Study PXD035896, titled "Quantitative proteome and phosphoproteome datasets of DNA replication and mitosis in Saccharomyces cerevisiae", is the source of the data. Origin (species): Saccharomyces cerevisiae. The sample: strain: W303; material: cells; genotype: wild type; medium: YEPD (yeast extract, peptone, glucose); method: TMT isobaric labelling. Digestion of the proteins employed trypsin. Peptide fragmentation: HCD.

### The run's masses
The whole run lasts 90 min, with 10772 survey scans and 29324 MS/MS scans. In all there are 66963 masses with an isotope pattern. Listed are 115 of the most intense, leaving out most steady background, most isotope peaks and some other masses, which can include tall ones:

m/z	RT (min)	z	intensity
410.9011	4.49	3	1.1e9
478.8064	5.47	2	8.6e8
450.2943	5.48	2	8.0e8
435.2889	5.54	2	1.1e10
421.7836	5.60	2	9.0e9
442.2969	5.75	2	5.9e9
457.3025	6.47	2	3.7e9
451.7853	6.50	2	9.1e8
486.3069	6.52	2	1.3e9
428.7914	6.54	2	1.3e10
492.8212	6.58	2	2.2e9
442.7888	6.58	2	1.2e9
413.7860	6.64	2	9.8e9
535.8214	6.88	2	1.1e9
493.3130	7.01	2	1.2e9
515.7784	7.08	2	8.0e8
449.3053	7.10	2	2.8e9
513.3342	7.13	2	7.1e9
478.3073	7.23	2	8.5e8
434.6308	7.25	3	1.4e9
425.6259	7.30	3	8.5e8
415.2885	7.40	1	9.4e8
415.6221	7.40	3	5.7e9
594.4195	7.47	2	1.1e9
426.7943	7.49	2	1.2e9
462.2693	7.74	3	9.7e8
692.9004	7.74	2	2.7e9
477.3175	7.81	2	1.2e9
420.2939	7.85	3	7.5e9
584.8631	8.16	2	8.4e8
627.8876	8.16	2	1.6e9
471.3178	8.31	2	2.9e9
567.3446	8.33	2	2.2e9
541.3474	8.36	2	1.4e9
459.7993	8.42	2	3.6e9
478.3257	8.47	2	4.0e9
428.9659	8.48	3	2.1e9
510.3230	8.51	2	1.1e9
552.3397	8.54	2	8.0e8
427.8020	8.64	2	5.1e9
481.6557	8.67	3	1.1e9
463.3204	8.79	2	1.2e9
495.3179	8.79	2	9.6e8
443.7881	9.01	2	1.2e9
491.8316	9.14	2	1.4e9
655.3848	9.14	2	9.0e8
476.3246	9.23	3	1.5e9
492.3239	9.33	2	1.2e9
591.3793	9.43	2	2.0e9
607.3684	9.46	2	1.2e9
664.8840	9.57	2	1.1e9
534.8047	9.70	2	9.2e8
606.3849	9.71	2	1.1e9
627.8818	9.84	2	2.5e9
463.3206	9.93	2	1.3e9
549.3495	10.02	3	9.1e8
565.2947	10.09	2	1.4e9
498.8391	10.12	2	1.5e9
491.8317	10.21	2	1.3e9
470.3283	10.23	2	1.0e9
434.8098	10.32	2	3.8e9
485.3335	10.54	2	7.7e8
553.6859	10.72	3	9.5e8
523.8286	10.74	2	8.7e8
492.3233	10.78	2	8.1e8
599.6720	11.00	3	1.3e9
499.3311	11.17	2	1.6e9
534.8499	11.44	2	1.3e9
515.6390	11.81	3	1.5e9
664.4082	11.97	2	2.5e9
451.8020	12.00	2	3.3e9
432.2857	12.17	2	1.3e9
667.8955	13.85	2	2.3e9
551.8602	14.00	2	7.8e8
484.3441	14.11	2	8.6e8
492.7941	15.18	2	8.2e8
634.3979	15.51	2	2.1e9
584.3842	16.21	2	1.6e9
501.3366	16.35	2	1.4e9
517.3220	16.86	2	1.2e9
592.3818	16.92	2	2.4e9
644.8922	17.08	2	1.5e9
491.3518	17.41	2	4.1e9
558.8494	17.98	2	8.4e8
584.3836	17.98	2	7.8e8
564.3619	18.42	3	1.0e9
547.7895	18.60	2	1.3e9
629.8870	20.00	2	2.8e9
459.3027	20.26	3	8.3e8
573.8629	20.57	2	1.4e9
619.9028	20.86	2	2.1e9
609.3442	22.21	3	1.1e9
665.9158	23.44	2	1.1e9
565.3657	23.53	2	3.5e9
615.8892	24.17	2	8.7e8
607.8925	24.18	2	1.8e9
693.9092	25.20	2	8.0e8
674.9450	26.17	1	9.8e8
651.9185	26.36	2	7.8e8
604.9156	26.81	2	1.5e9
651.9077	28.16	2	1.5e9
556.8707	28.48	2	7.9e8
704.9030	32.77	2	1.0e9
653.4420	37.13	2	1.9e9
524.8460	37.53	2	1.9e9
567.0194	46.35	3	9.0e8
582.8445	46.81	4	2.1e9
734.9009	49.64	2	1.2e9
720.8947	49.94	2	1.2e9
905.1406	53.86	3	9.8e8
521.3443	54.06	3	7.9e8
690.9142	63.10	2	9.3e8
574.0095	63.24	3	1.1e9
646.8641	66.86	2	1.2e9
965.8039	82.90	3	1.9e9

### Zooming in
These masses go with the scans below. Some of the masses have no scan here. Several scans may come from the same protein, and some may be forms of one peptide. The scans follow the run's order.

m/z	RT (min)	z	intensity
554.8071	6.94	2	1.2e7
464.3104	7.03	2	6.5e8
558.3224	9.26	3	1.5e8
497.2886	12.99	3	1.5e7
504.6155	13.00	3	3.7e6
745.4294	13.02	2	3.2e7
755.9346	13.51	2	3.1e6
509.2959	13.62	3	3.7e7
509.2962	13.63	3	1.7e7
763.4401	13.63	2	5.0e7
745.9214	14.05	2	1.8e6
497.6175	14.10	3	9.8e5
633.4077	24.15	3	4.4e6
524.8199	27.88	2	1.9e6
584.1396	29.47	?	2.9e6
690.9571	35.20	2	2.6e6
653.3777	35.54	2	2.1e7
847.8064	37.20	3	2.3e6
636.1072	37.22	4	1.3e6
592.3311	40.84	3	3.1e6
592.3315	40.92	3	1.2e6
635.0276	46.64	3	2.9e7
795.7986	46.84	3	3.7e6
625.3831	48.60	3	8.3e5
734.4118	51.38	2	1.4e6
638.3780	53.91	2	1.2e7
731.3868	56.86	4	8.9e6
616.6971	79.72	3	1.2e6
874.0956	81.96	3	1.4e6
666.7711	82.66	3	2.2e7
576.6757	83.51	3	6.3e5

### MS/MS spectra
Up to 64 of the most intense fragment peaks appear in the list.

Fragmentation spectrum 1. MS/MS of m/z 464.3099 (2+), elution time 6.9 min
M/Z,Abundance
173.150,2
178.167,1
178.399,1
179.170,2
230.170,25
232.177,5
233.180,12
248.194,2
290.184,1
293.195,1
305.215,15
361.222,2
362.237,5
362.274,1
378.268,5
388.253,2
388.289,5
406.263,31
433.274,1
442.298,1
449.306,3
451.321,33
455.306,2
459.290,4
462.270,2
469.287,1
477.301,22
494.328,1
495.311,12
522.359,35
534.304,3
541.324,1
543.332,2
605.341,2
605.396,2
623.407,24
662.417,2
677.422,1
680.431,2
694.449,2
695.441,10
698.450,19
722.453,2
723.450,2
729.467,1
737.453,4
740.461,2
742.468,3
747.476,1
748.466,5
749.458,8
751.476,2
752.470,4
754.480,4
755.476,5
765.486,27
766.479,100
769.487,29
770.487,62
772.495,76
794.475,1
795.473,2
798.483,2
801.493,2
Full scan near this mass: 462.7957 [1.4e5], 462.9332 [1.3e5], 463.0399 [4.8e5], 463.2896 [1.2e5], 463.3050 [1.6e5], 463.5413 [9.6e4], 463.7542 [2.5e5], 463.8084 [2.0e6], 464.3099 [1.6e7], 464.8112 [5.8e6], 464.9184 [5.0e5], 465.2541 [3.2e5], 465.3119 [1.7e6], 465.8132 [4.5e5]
Top hit: no confident match

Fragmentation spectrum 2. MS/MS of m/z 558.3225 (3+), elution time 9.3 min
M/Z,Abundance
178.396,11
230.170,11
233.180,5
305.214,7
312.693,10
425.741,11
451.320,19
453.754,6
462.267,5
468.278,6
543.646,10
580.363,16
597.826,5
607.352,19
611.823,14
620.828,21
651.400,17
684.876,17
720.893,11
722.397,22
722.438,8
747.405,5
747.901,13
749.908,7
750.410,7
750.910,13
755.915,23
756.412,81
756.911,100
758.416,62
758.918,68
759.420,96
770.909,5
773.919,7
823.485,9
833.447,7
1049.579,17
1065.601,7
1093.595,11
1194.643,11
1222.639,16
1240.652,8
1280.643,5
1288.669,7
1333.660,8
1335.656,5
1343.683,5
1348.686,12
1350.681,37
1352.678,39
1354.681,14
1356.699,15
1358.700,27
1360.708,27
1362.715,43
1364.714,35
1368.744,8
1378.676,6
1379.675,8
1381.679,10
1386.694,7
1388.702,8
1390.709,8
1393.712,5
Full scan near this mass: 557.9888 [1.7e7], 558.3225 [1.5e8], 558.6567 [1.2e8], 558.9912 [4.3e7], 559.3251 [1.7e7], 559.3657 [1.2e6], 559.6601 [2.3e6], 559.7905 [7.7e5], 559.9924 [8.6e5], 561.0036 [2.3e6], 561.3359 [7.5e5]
Top hit: (tmtpro)-YRPETAAEK(tmtpro) - almost certain
Matched peaks:
451.320: y1
607.352: b2-17
1049.579: y7
651.400: y3
1222.639: b8
580.363: y2
611.823: b8^2
1194.643: a8
1093.595: b7
425.741: b4^2
312.693: b2^2
823.485: y5
722.438: y4
305.214: tag ion
1065.601: a7
833.447: b4-17
468.278: b1

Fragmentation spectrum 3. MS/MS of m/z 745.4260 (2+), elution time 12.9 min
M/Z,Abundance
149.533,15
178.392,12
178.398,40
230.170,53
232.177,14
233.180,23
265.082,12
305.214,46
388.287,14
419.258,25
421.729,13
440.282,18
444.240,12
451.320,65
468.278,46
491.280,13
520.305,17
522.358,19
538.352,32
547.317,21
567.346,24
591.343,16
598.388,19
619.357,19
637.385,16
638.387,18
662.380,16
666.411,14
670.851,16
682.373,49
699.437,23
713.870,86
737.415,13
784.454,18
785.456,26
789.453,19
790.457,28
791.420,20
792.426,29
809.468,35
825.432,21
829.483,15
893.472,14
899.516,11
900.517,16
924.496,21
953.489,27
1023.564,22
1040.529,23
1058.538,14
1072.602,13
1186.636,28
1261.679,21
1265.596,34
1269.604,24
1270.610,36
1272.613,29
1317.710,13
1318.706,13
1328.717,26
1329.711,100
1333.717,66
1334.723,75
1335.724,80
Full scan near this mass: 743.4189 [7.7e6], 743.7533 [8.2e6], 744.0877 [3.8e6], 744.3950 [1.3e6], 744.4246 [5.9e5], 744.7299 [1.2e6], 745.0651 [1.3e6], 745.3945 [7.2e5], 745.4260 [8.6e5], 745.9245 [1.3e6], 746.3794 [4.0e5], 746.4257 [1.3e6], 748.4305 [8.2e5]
Top hit: (tmtpro)-NTAAETFK(tmtpro) - highly likely
Matched peaks:
451.320: y1
305.214: tag ion
419.258: b1
699.437: y3
791.420: b5
598.388: y2
520.305: b2
591.343: b3
662.380: b4
899.516: y5

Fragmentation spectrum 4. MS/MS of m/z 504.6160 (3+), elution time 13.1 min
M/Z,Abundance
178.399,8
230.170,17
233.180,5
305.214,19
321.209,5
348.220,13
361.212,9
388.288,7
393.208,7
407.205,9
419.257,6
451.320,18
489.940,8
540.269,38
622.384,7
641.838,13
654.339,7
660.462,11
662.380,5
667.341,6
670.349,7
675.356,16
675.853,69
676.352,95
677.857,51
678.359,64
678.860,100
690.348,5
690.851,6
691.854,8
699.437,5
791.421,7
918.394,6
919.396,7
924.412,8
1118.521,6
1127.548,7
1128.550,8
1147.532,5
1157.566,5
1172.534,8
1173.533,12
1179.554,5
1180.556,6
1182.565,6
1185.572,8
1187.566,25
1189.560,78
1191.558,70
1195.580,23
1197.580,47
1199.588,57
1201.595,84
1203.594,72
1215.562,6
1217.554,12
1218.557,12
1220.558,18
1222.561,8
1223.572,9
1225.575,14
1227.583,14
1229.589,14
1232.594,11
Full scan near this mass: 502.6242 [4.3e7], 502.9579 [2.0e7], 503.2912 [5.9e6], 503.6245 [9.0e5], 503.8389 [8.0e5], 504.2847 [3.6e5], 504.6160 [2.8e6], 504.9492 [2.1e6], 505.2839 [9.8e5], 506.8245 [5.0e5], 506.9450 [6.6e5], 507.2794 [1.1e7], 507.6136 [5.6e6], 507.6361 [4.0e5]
Top hit: (tmtpro)-NTAAETFK(tmtpro) with a sodium ion in place of a proton (+21.982 Da); the site is not settled - less likely
Matched peaks:
305.214: tag ion
451.320: y1
419.257: b1
699.437: y3
662.380: b4

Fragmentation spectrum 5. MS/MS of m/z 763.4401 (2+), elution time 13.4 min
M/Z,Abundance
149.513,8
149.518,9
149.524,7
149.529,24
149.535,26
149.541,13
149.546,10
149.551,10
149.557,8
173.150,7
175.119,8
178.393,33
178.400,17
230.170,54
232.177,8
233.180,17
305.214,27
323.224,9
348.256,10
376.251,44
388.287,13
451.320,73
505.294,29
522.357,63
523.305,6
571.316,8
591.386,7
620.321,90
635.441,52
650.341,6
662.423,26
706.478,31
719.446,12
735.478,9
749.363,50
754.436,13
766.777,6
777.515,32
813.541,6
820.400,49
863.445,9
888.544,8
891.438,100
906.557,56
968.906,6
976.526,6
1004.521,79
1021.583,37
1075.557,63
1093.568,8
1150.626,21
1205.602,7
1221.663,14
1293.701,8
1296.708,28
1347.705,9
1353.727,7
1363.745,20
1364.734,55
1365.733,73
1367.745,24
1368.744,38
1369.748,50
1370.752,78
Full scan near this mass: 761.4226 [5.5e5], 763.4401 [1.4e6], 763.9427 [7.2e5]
Top hit: (tmtpro)-AEDEAALAK(tmtpro) - almost certain
Matched peaks:
891.438: b6
620.321: b3
1004.521: b7
451.320: y1
522.357: y2
1075.557: b8
906.557: y6
635.441: y3
749.363: b4
820.400: b5
376.251: b1
1021.583: y7
777.515: y5
706.478: y4
505.294: b2
305.214: tag ion
1150.626: y8
754.436: p-18^2
348.256: a1
863.445: a6
888.544: y6-18
976.526: a7

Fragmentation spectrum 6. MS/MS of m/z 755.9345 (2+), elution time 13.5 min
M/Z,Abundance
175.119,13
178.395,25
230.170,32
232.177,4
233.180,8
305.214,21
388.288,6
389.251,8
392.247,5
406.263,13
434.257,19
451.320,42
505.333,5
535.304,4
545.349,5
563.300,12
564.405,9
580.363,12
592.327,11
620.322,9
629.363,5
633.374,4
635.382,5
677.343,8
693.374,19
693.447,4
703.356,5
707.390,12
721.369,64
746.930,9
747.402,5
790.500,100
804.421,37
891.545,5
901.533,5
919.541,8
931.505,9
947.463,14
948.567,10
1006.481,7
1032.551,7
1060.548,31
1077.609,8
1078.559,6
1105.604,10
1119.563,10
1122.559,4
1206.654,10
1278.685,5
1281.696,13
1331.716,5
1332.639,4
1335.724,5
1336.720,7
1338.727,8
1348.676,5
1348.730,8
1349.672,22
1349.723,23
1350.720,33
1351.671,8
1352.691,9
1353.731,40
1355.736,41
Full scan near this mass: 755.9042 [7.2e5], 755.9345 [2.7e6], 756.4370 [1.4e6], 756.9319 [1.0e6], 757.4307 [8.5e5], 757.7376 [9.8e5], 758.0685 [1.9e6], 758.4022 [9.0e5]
Top hit: (tmtpro)-TGEEPELK(tmtpro) - almost certain
Matched peaks:
790.500: y4
721.369: b4
451.320: y1
1060.548: b7
305.214: tag ion
693.374: a4
947.463: b6
406.263: b1
592.327: b3
1105.604: y7
564.405: y2
746.930: p-18^2
919.541: y5
1032.551: a7
901.533: y5-18
703.356: b4-18
693.447: y3

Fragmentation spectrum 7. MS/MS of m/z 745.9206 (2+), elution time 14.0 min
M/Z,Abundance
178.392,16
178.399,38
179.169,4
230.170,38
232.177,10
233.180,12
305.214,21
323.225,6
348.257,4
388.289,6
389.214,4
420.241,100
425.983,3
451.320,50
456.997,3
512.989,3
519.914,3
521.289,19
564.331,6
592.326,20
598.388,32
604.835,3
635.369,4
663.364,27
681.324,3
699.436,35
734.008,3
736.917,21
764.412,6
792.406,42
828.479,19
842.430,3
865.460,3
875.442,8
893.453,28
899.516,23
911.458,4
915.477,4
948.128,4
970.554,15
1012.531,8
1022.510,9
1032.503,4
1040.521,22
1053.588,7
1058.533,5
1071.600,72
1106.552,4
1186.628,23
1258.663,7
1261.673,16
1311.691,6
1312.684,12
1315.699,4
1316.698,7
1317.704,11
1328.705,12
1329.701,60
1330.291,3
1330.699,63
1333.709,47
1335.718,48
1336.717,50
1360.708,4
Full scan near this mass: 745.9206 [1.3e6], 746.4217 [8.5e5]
Relative to scan 3, the neutral mass is about 0.99 Da heavier. Recurring here: that scan's y1, y2, y3 and y5. Moved by the same mass: that scan's b1 to 420.241, b2 to 521.289, b3 to 592.326, b4 to 663.364, b5 to 792.406.
Top hit: (tmtpro)-N(deam)TAAETFK(tmtpro) - almost certain
Matched peaks:
420.241: b1
1071.600: y7
451.320: y1
792.406: b5
699.436: y3
598.388: y2
893.453: b6
663.364: b4
899.516: y5
1040.521: b7
736.917: p-18^2
305.214: tag ion
592.326: b3
521.289: b2
828.479: y4
970.554: y6
1022.510: b7-18
875.442: b6-18
1012.531: a7
1053.588: y7-18
564.331: a3
764.412: a5
635.369: a4
865.460: a6

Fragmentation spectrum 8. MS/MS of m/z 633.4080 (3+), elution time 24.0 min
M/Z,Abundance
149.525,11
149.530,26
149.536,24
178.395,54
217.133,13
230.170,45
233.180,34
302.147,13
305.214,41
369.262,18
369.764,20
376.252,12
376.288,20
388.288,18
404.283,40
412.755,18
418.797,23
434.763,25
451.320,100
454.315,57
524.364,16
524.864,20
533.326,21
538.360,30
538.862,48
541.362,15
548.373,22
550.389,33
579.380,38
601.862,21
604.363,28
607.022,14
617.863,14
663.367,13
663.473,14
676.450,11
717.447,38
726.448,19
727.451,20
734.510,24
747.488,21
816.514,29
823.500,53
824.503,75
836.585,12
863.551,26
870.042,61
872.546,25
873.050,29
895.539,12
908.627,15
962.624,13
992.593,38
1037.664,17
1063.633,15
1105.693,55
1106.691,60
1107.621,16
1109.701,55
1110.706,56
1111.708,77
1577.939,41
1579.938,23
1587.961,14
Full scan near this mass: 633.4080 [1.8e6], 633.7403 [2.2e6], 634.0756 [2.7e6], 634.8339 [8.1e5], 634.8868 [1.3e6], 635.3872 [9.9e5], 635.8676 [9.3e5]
Top hit: (tmtpro)-K(tmtpro)VAPAPFGAK(tmtpro) - almost certain
Matched peaks:
451.320: y1
454.315: b3^2
823.500: y5
305.214: tag ion
579.380: y3
538.360: b5^2
418.797: b2^2
726.448: y4
369.262: b1^2
836.585: b2

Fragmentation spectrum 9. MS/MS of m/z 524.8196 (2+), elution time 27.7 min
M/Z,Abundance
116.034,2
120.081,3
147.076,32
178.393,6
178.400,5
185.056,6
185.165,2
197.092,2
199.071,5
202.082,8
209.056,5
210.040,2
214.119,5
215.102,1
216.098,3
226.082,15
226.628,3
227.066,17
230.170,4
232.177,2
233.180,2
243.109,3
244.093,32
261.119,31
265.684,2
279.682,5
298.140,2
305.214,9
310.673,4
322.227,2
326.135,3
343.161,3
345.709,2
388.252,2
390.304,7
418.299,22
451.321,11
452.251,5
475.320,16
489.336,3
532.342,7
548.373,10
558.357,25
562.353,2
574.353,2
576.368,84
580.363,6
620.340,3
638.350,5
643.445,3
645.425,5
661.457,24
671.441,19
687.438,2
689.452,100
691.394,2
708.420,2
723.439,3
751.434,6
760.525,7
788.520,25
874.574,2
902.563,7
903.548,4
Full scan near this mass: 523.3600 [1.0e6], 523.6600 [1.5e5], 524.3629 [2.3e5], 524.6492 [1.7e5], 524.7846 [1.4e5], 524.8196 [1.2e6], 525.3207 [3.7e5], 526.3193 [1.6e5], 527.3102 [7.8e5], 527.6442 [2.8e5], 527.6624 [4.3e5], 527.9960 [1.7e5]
Top hit: (tmtpro)-LGTLVNQ - almost certain
Matched peaks:
689.452: b4
576.368: b3
147.076: y1
244.093: y2-17
261.119: y2
558.357: b3-18
788.520: b5
661.457: a4
418.299: b1
671.441: b4-18
475.320: b2
548.373: a3
305.214: tag ion
760.525: a5
902.563: b6
390.304: a1
214.119: internal VN
243.109: y2-18
343.161: y3-17
874.574: a6

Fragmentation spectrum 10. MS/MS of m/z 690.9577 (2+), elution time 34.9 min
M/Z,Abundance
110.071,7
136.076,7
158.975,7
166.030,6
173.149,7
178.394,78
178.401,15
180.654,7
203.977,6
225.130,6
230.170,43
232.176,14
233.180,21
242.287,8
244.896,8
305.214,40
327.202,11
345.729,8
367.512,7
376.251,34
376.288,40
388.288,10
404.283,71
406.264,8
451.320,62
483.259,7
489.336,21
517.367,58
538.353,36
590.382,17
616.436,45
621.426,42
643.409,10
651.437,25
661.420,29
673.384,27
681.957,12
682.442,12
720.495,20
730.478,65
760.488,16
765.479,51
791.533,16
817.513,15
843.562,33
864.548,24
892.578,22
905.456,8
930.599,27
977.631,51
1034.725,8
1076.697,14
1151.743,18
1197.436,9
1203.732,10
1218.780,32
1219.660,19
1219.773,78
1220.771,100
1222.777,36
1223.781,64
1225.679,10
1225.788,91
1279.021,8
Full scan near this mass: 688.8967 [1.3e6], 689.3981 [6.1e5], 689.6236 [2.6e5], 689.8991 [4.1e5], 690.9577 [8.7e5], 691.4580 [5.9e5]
Top hit: (tmtpro)-VLVNISK(tmtpro) - highly likely
Matched peaks:
404.283: b1
730.478: b4
451.320: y1
517.367: b2
765.479: y4
977.631: y6
616.436: b3
376.288: a1
305.214: tag ion
538.353: y2
843.562: b5
930.599: b6
651.437: y3
864.548: y5
681.957: p-18^2
682.442: p-17^2
327.202: internal LVN

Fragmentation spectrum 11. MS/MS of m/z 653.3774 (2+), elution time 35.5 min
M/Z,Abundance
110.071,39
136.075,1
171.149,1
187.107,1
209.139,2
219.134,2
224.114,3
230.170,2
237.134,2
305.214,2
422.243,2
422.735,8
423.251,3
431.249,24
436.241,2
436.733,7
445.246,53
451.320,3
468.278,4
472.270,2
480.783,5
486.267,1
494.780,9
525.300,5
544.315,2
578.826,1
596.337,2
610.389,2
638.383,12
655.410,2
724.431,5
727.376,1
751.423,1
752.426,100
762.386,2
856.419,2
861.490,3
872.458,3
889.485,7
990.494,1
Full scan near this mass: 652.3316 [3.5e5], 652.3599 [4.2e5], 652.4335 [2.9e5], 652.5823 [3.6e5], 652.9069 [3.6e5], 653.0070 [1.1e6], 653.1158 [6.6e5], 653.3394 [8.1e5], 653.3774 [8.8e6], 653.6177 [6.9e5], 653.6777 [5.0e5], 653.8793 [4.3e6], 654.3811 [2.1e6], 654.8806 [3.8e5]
Top hit: (tmtpro)-YGLNHVVSL - almost certain
Matched peaks:
752.426: b4
445.246: b5^2
110.071: imm H
638.383: b3
494.780: b6^2
436.733: b5-17^2
889.485: b5
525.300: b2
724.431: a4
468.278: b1
872.458: b5-17
861.490: a5
544.315: b7^2
436.241: b5-18^2
219.134: y2
610.389: a3
209.139: internal HV-28
237.134: internal HV
305.214: tag ion
486.267: b6-17^2
578.826: b8-18^2
136.075: imm Y
187.107: internal VS

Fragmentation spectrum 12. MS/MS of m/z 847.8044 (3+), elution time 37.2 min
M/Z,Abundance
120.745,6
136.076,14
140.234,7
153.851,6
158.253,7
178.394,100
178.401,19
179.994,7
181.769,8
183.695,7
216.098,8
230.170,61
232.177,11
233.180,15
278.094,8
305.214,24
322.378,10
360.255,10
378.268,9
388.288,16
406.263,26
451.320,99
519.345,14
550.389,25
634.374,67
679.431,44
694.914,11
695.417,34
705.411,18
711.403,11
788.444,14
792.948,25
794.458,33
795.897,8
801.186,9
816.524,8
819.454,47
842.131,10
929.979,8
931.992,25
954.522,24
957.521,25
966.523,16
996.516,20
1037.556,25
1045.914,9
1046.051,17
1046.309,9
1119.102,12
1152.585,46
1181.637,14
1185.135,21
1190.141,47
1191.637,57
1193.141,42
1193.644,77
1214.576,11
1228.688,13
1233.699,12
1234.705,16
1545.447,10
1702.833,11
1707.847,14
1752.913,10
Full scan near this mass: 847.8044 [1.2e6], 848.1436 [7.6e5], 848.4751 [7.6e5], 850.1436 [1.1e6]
Top hit: (tmtpro)-TIDANFADK(tmtpro)YDEVK(tmtpro) - almost certain
Matched peaks:
451.320: y1
634.374: b3
819.454: b5
1152.585: b8
679.431: y3
695.417: y6^2
794.458: y4
406.263: b1
550.389: y2
792.948: b9^2
1037.556: b7
957.521: y5
931.992: b11^2
954.522: y11^2
305.214: tag ion
996.516: b12^2
705.411: b4
1046.051: b13^2
966.523: b6
519.345: b2
136.076: imm Y
788.444: y8^2
711.403: internal DK(tmtpro)Y
842.131: p-17^3
378.268: a1

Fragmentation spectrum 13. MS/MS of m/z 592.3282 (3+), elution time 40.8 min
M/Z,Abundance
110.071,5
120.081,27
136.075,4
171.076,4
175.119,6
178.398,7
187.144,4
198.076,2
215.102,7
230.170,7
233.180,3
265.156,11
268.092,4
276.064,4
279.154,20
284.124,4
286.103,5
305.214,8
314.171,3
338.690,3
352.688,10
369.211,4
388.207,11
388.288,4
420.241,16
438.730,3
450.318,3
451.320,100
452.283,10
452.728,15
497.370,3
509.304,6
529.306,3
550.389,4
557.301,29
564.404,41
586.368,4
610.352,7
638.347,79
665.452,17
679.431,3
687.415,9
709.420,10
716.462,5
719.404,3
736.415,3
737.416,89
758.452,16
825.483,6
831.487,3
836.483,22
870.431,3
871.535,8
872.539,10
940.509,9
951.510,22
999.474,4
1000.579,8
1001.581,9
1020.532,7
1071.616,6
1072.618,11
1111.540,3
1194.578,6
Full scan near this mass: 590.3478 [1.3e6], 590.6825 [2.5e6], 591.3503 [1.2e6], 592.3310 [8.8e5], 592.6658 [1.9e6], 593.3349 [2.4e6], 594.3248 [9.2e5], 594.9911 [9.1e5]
Top hit: (tmtpro)-DHFAELATNAILR - almost certain
Matched peaks:
557.301: b2
120.081: imm F
279.154: b2^2
758.452: y7
420.241: b1
452.728: b5^2
388.207: b4^2
352.688: b3^2
1001.581: y9 M+1
687.415: y6
305.214: tag ion
871.535: y8
1000.579: y9
1071.616: y10
175.119: y1
110.071: imm H
586.368: y5
529.306: a2
314.171: internal AEL

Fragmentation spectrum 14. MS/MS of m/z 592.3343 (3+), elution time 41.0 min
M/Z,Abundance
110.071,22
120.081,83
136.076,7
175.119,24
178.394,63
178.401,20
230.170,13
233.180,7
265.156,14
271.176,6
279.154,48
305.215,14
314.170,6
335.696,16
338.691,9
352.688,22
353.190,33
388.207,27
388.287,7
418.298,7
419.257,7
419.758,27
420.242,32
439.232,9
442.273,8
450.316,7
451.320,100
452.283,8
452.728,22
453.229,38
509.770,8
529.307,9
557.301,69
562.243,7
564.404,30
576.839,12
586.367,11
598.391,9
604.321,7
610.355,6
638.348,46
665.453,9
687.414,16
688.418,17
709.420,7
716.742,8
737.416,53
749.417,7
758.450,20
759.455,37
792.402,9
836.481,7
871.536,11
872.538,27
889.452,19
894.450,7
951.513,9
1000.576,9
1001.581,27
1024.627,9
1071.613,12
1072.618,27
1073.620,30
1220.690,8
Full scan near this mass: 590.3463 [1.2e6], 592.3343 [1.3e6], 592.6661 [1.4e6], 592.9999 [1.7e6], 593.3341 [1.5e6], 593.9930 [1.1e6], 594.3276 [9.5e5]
Same precursor as scan 13 and at about the same time. The peaks in common include scan 13's b5^2, y1, y5, y6, y7, y8, y9 and y10.
Top hit: (tmtpro)-DHFAELATNAILR - highly likely
Matched peaks:
120.081: imm F
557.301: b2
279.154: b2^2
420.242: b1
388.207: b4^2
175.119: y1
110.071: imm H
352.688: b3^2
452.728: b5^2
758.450: y7
335.696: y6-17^2
687.414: y6
305.215: tag ion
1071.613: y10
586.367: y5
871.536: y8
529.307: a2
1000.576: y9
314.170: internal AEL
271.176: y2-17

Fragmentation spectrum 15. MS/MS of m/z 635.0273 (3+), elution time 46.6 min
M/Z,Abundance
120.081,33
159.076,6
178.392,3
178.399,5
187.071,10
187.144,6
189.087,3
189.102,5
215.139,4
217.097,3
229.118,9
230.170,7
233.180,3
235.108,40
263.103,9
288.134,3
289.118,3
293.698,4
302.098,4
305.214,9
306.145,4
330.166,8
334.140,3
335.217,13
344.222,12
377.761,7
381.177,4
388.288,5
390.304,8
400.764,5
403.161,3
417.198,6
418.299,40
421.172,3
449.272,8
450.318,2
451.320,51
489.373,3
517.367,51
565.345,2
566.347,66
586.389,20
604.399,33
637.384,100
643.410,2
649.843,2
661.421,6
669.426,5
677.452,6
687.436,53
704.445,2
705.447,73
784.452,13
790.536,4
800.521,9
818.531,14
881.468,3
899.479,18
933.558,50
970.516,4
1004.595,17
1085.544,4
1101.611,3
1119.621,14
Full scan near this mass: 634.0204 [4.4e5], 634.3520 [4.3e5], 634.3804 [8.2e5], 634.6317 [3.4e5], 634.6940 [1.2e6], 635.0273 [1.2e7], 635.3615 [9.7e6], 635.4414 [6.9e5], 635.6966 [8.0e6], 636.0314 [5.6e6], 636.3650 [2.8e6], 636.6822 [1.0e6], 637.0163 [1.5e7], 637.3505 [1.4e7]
Top hit: (tmtpro)-LVSTIDAN(deam)FADK(tmtpro) - almost certain
Matched peaks:
637.384: y3
705.447: b4
566.347: y2
687.436: b4-18
451.320: y1
517.367: b2
933.558: b6
235.108: internal N(deam)F-28
418.299: b1
604.399: b3
120.081: imm F
586.389: b3-18
899.479: y5
1004.595: b7
1119.621: b8
818.531: b5
784.452: y4
187.071: internal DA
305.214: tag ion
263.103: internal N(deam)F
800.521: b5-18
229.118: internal ID
330.166: internal TID
390.304: a1
159.076: internal DA-28
417.198: internal STID
677.452: a4
187.144: internal TI-28
1085.544: y7
970.516: y6
790.536: a5
215.139: internal TI
302.098: internal DAN(deam)
334.140: internal AN(deam)F
1101.611: b8-18
489.373: a2
189.087: internal ST
881.468: y5-18

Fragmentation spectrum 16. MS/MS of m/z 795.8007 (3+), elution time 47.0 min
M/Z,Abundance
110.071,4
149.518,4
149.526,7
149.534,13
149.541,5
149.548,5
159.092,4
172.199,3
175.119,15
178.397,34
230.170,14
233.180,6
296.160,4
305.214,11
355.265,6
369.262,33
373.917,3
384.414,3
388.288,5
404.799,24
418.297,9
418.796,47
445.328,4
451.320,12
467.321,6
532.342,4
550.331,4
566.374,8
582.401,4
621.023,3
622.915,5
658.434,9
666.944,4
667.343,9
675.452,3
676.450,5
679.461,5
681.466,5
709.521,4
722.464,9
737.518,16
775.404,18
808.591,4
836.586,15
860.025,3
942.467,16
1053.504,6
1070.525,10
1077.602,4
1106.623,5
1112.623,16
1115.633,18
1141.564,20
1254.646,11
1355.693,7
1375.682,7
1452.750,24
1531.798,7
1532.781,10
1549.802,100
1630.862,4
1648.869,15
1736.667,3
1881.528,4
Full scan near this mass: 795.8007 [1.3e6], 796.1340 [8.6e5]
Top hit: (tmtpro)-K(tmtpro)VPPTIAQFQYTLDR - almost certain
Matched peaks:
1549.802: y13
418.796: b2^2
369.262: b1^2
1452.750: y12
1141.564: y9
775.404: y13^2
737.518: b1
942.467: y7
175.119: y1
1648.869: y14
836.586: b2
1254.646: y10
305.214: tag ion
1070.525: y8
1532.781: y13-17
658.434: b7^2
722.464: b8^2
667.343: y5
566.374: b5^2
1355.693: y11
1531.798: y13-18
1053.504: y8-17
467.321: b3^2
622.915: b6^2
1630.862: y14-18
296.160: internal PPT
808.591: a2
709.521: a1
860.025: b10^2

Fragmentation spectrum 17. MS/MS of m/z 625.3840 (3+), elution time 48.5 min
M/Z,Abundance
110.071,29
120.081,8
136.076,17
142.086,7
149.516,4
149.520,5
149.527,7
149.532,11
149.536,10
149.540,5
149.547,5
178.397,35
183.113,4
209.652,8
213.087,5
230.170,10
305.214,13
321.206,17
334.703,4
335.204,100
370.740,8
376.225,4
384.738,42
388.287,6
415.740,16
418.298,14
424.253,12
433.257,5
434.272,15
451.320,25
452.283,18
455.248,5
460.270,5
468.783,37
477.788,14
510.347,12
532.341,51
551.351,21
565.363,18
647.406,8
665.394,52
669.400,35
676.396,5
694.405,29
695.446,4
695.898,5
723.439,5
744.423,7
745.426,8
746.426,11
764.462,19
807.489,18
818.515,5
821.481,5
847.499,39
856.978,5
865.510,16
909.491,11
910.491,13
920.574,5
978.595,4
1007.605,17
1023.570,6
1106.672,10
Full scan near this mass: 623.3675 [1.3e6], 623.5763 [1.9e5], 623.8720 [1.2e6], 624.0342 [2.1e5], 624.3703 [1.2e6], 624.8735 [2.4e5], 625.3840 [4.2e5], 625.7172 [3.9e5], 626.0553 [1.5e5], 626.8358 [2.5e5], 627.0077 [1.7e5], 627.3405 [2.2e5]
Top hit: (tmtpro)-LNHVVSLIENK(tmtpro) - almost certain
Matched peaks:
335.204: b3^2
532.341: b2
384.738: b4^2
468.783: b6-18^2
669.400: b3
110.071: imm H
694.405: y3
451.320: y1
565.363: y2
807.489: y4
1007.605: y6
434.272: b5^2
418.298: b1
477.788: b6^2
305.214: tag ion
1106.672: y7
920.574: y5
676.396: y3-18
376.225: b4-17^2

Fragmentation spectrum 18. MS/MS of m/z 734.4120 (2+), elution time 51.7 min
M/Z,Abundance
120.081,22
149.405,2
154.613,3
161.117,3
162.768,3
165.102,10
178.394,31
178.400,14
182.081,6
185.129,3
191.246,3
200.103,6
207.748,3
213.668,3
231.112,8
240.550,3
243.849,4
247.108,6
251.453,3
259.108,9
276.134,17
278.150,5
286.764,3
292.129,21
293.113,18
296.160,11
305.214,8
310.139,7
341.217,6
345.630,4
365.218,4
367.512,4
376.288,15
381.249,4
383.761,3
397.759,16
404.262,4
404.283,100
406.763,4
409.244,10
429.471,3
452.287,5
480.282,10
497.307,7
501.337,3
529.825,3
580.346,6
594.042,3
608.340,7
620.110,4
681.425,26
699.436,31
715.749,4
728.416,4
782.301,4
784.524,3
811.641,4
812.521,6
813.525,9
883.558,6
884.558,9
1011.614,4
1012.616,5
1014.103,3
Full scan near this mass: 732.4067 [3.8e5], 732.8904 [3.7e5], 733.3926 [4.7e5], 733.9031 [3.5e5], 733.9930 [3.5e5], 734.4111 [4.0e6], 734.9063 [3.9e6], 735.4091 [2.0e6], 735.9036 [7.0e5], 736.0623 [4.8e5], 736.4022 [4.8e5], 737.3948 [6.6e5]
Top hit: (tmtpro)-VPPTIAQFQY - almost certain
Matched peaks:
404.283: b1
699.436: b4
681.425: b4-18
120.081: imm F
292.129: y2-18
293.113: y2-17
276.134: internal QF
376.288: a1
296.160: internal PPT
409.244: internal PPTI
480.282: internal PPTIA
305.214: tag ion
608.340: internal PPTIAQ
310.139: y2
883.558: b6
812.521: b5
200.103: internal AQ
182.081: y1
278.150: internal PPT-18
1011.614: b7
784.524: a5
501.337: b2
185.129: internal IA

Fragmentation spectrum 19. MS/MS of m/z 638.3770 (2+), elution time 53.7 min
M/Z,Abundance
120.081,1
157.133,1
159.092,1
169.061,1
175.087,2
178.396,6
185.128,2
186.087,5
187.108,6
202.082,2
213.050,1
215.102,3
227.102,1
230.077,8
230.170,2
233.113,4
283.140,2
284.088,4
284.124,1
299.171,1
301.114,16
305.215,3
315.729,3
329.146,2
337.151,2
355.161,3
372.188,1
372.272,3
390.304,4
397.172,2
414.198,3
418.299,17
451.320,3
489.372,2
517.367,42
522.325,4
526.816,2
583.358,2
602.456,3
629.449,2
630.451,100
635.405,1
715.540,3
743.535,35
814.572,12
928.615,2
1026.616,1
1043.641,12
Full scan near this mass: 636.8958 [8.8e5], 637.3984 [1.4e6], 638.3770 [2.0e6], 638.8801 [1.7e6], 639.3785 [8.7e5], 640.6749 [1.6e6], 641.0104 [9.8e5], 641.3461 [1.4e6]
Top hit: (tmtpro)-LVLIANDVD - almost certain
Matched peaks:
630.451: b3
517.367: b2
743.535: b4
418.299: b1
301.114: internal AND
814.572: b5
1043.641: b7
230.077: internal ND
186.087: internal AN
233.113: y2
390.304: a1
602.456: a3
414.198: internal IAND
715.540: a4
305.215: tag ion
215.102: y2-18
185.128: internal IA
329.146: internal NDV
489.372: a2
202.082: internal ND-28
928.615: b6
1026.616: b7-17
299.171: internal IAN
157.133: internal IA-28

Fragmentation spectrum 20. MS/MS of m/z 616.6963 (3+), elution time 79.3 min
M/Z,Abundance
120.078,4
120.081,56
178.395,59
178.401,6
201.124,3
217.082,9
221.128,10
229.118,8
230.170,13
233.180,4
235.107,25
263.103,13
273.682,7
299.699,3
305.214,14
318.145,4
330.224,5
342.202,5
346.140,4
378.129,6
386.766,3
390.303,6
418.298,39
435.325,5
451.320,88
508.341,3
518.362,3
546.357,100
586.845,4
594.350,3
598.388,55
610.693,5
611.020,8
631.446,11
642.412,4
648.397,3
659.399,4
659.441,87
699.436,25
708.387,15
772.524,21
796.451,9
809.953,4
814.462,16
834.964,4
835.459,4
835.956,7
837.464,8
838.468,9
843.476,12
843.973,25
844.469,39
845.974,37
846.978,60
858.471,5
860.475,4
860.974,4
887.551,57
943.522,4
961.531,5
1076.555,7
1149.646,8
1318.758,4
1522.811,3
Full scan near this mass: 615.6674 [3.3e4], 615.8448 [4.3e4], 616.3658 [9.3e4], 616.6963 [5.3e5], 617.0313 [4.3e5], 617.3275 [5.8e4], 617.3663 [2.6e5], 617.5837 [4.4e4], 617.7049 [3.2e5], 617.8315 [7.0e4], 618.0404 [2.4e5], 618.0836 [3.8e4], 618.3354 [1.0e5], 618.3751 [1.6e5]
Top hit: (tmtpro)-LQILDFDTFK(tmtpro) - almost certain
Matched peaks:
546.357: b2
451.320: y1
659.441: b3
887.551: b5
120.081: imm F
598.388: y2
418.298: b1
699.436: y3
235.107: internal DF-28
772.524: b4
814.462: y4
305.214: tag ion
263.103: internal DF
631.446: a3
796.451: y4-18
217.082: internal DT
1149.646: b7
229.118: internal LD
611.020: p-17^3
1076.555: y6
378.129: internal DFD
390.303: a1
342.202: internal ILD
961.531: y5
610.693: p-18^3
642.412: b3-17
943.522: y5-18
518.362: a2
201.124: internal LD-28
299.699: y2^2

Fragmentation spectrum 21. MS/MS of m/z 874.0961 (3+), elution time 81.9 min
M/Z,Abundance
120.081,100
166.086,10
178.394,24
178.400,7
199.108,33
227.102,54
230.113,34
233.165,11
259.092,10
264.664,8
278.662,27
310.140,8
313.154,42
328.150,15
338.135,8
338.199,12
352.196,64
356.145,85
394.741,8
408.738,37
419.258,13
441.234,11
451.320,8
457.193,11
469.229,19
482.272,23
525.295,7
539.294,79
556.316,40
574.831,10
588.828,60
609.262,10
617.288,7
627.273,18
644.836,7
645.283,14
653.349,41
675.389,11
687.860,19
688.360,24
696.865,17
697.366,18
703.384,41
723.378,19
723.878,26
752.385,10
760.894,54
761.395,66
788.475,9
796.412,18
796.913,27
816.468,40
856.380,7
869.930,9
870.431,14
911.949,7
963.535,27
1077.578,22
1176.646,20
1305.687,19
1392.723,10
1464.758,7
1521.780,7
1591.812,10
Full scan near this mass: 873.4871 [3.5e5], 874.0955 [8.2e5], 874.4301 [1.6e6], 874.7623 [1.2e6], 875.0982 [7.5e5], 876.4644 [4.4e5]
Top hit: (tmtpro)-NHFIFNVESAGAM(ox)TPEEIFF - almost certain
Matched peaks:
120.081: imm F
356.145: internal PEE
539.294: b6^2
761.395: b11^2 M+1
352.196: b3^2
588.828: b7^2
227.102: internal PE
760.894: b11^2
313.154: y2
653.349: b8^2
703.384: b3
556.316: b2
816.468: b4
408.738: b4^2
199.108: internal TP
796.913: b12^2 M+1
278.662: b2^2
963.535: b5
723.878: b10-18^2 M+1
688.360: b9-18^2 M+1
482.272: b5^2
1077.578: b6
1176.646: b7
723.378: b10-18^2
687.860: b9-18^2
469.229: internal PEEI
1305.687: b8
796.412: b12^2
697.366: b9^2 M+1
696.865: b9^2
328.150: internal TPE
870.431: b13^2 M+1
419.258: b1
675.389: a3
457.193: internal TPEE
166.086: y1
259.092: internal EE
1392.723: b9
752.385: b11-17^2
1591.812: b12
788.475: a4
869.930: b13^2
338.135: internal PEE-18
310.140: internal TPE-18
644.836: b8-17^2
911.949: b14-17^2

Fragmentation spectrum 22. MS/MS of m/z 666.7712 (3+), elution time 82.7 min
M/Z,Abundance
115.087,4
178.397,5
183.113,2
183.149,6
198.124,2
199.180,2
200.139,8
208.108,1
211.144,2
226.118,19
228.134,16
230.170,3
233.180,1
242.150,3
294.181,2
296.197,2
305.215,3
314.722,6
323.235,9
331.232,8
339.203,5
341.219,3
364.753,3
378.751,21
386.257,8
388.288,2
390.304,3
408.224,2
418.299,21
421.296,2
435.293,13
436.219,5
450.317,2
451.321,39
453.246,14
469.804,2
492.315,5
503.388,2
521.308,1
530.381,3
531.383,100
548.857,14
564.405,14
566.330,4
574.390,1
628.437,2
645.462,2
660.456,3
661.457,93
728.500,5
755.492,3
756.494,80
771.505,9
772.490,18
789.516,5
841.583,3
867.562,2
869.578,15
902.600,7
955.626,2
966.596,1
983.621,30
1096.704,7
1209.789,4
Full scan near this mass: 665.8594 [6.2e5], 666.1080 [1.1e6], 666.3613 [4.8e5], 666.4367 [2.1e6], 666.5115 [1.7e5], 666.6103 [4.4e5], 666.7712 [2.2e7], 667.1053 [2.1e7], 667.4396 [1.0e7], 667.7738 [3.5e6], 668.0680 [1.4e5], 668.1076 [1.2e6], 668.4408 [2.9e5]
Top hit: (tmtpro)-LLPQINILQPIK(tmtpro) - almost certain
Matched peaks:
531.383: b2
661.457: y3
756.494: b4
451.321: y1
983.621: b6
418.299: b1
226.118: internal PQ
772.490: y4-17
228.134: internal IN
869.578: b5
453.246: internal PQIN
564.405: y2
771.505: y4-18
331.232: y3^2
200.139: internal IN-28
1096.704: b7
902.600: y5
183.149: internal LP-28
789.516: y4
339.203: internal LPQ
728.500: a4
566.330: internal PQINI
1209.789: b8
242.150: internal QI
305.215: tag ion
841.583: a5
390.304: a1
341.219: internal INI
628.437: b3
503.388: a2
955.626: a6
211.144: internal LP
198.124: internal PQ-28
966.596: b6-17

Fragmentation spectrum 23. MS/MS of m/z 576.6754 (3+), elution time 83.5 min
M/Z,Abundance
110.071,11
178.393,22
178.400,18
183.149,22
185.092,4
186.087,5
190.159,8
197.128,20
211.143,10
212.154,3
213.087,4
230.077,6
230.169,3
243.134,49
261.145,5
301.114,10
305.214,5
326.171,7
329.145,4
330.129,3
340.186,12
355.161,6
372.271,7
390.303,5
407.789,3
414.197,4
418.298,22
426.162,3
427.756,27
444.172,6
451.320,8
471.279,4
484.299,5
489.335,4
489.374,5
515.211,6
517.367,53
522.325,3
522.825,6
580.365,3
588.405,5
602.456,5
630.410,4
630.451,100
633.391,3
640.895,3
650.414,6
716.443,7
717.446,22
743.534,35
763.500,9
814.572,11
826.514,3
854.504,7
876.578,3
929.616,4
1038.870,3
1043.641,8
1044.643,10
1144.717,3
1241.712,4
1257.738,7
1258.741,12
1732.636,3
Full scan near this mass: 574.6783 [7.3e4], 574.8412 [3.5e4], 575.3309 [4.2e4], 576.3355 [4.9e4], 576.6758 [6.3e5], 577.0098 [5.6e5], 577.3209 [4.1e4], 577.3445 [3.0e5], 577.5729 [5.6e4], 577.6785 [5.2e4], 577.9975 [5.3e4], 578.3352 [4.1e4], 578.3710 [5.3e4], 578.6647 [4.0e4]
Against scan 19, this peptide measures about 452.26 Da heavier. The peaks in common include that scan's b1, b2, b3, b4, b5 and b7.
Top hit: (tmtpro)-LVLIANDVDPIEL - almost certain
Matched peaks:
630.451: b3
517.367: b2
243.134: y2-18
743.534: b4
183.149: internal PI-28
418.298: b1
340.186: internal PIE
814.572: b5
301.114: internal AND
1044.643: b7 M+1
211.143: internal PI
1043.641: b7
1257.738: b9
326.171: internal DPI
444.172: internal NDVD
230.077: internal ND
305.214: tag ion
390.303: a1
261.145: y2
186.087: internal AN
602.456: a3
489.374: a2
329.145: internal NDV
213.087: internal DP
185.092: internal DP-28
471.279: y4
414.197: internal IAND
330.129: internal DVD

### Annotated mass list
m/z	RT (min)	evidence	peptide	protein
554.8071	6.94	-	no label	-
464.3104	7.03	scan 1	no label	-
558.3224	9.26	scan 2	(tmtpro)-YRPETAAEK(tmtpro)	RPL8B (or a close relative)
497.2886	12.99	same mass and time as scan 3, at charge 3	(tmtpro)-NTAAETFK(tmtpro)	RPL8B (or a close relative)
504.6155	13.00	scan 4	(tmtpro)-NTAAETFK(tmtpro) plus a sodium ion in place of a proton (+21.982 Da), site not determined (only a guess)	RPL8B (or a close relative), if the peptide is right
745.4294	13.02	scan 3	(tmtpro)-NTAAETFK(tmtpro)	RPL8B (or a close relative)
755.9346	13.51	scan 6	(tmtpro)-TGEEPELK(tmtpro)	FRS1
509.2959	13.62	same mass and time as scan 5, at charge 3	(tmtpro)-AEDEAALAK(tmtpro)	RPL8B (or a close relative)
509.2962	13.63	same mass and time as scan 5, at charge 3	(tmtpro)-AEDEAALAK(tmtpro)	RPL8B (or a close relative)
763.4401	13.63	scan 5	(tmtpro)-AEDEAALAK(tmtpro)	RPL8B (or a close relative)
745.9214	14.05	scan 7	(tmtpro)-N(deam)TAAETFK(tmtpro)	RPL8B (or a close relative)
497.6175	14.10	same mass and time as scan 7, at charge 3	(tmtpro)-N(deam)TAAETFK(tmtpro)	RPL8B (or a close relative)
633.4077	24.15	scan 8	(tmtpro)-K(tmtpro)VAPAPFGAK(tmtpro)	RPL8B (or a close relative)
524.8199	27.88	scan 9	(tmtpro)-LGTLVNQ	RPL8B (or a close relative)
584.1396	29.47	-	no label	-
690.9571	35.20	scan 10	(tmtpro)-VLVNISK(tmtpro)	CCT2
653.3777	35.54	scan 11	(tmtpro)-YGLNHVVSL	RPL8B
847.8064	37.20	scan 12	(tmtpro)-TIDANFADK(tmtpro)YDEVK(tmtpro)	RPL8B (or a close relative)
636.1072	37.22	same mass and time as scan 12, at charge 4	(tmtpro)-TIDANFADK(tmtpro)YDEVK(tmtpro)	RPL8B (or a close relative)
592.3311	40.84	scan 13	(tmtpro)-DHFAELATNAILR	CCT2
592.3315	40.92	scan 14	(tmtpro)-DHFAELATNAILR	CCT2
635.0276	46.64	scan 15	(tmtpro)-LVSTIDAN(deam)FADK(tmtpro)	RPL8B (or a close relative)
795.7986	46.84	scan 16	(tmtpro)-K(tmtpro)VPPTIAQFQYTLDR	RPL8B (or a close relative)
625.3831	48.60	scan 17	(tmtpro)-LNHVVSLIENK(tmtpro)	RPL8B
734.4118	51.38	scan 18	(tmtpro)-VPPTIAQFQY	RPL8B (or a close relative)
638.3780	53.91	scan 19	(tmtpro)-LVLIANDVD	RPL8B (or a close relative)
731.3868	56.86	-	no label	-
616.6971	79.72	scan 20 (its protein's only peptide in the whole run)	(tmtpro)-LQILDFDTFK(tmtpro)	NAN1 (rests on one peptide)
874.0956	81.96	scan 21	(tmtpro)-NHFIFNVESAGAM(ox)TPEEIFF	RPC40
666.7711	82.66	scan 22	(tmtpro)-LLPQINILQPIK(tmtpro)	RPC40
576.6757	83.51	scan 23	(tmtpro)-LVLIANDVDPIEL	RPL8B (or a close relative)

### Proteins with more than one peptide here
- Scans 2, 3, 5, 7, 8, 9, 11, 12, 15, 16, 17, 18, 19 and 23: 13 peptides of Large ribosomal subunit protein eL8B (RPL8B, P29453). These scans cover residues 6-15, 70-92, 97-105, 134-146, 150-162, 186-192 and 205-230 of its 256 residues. 11 of the peptides could also come from a close relative. Scan 4 may belong here too.
- Scans 10, 13 and 14: 2 peptides of T-complex protein 1 subunit beta (CCT2, P39076). These scans cover residues 76-82 and 171-183 of its 527 residues.
- Scans 21 and 22: 2 peptides of DNA-directed RNA polymerases I and III subunit RPAC1 (RPC40, P07703). These scans cover residues 229-240 and 296-315 of its 335 residues.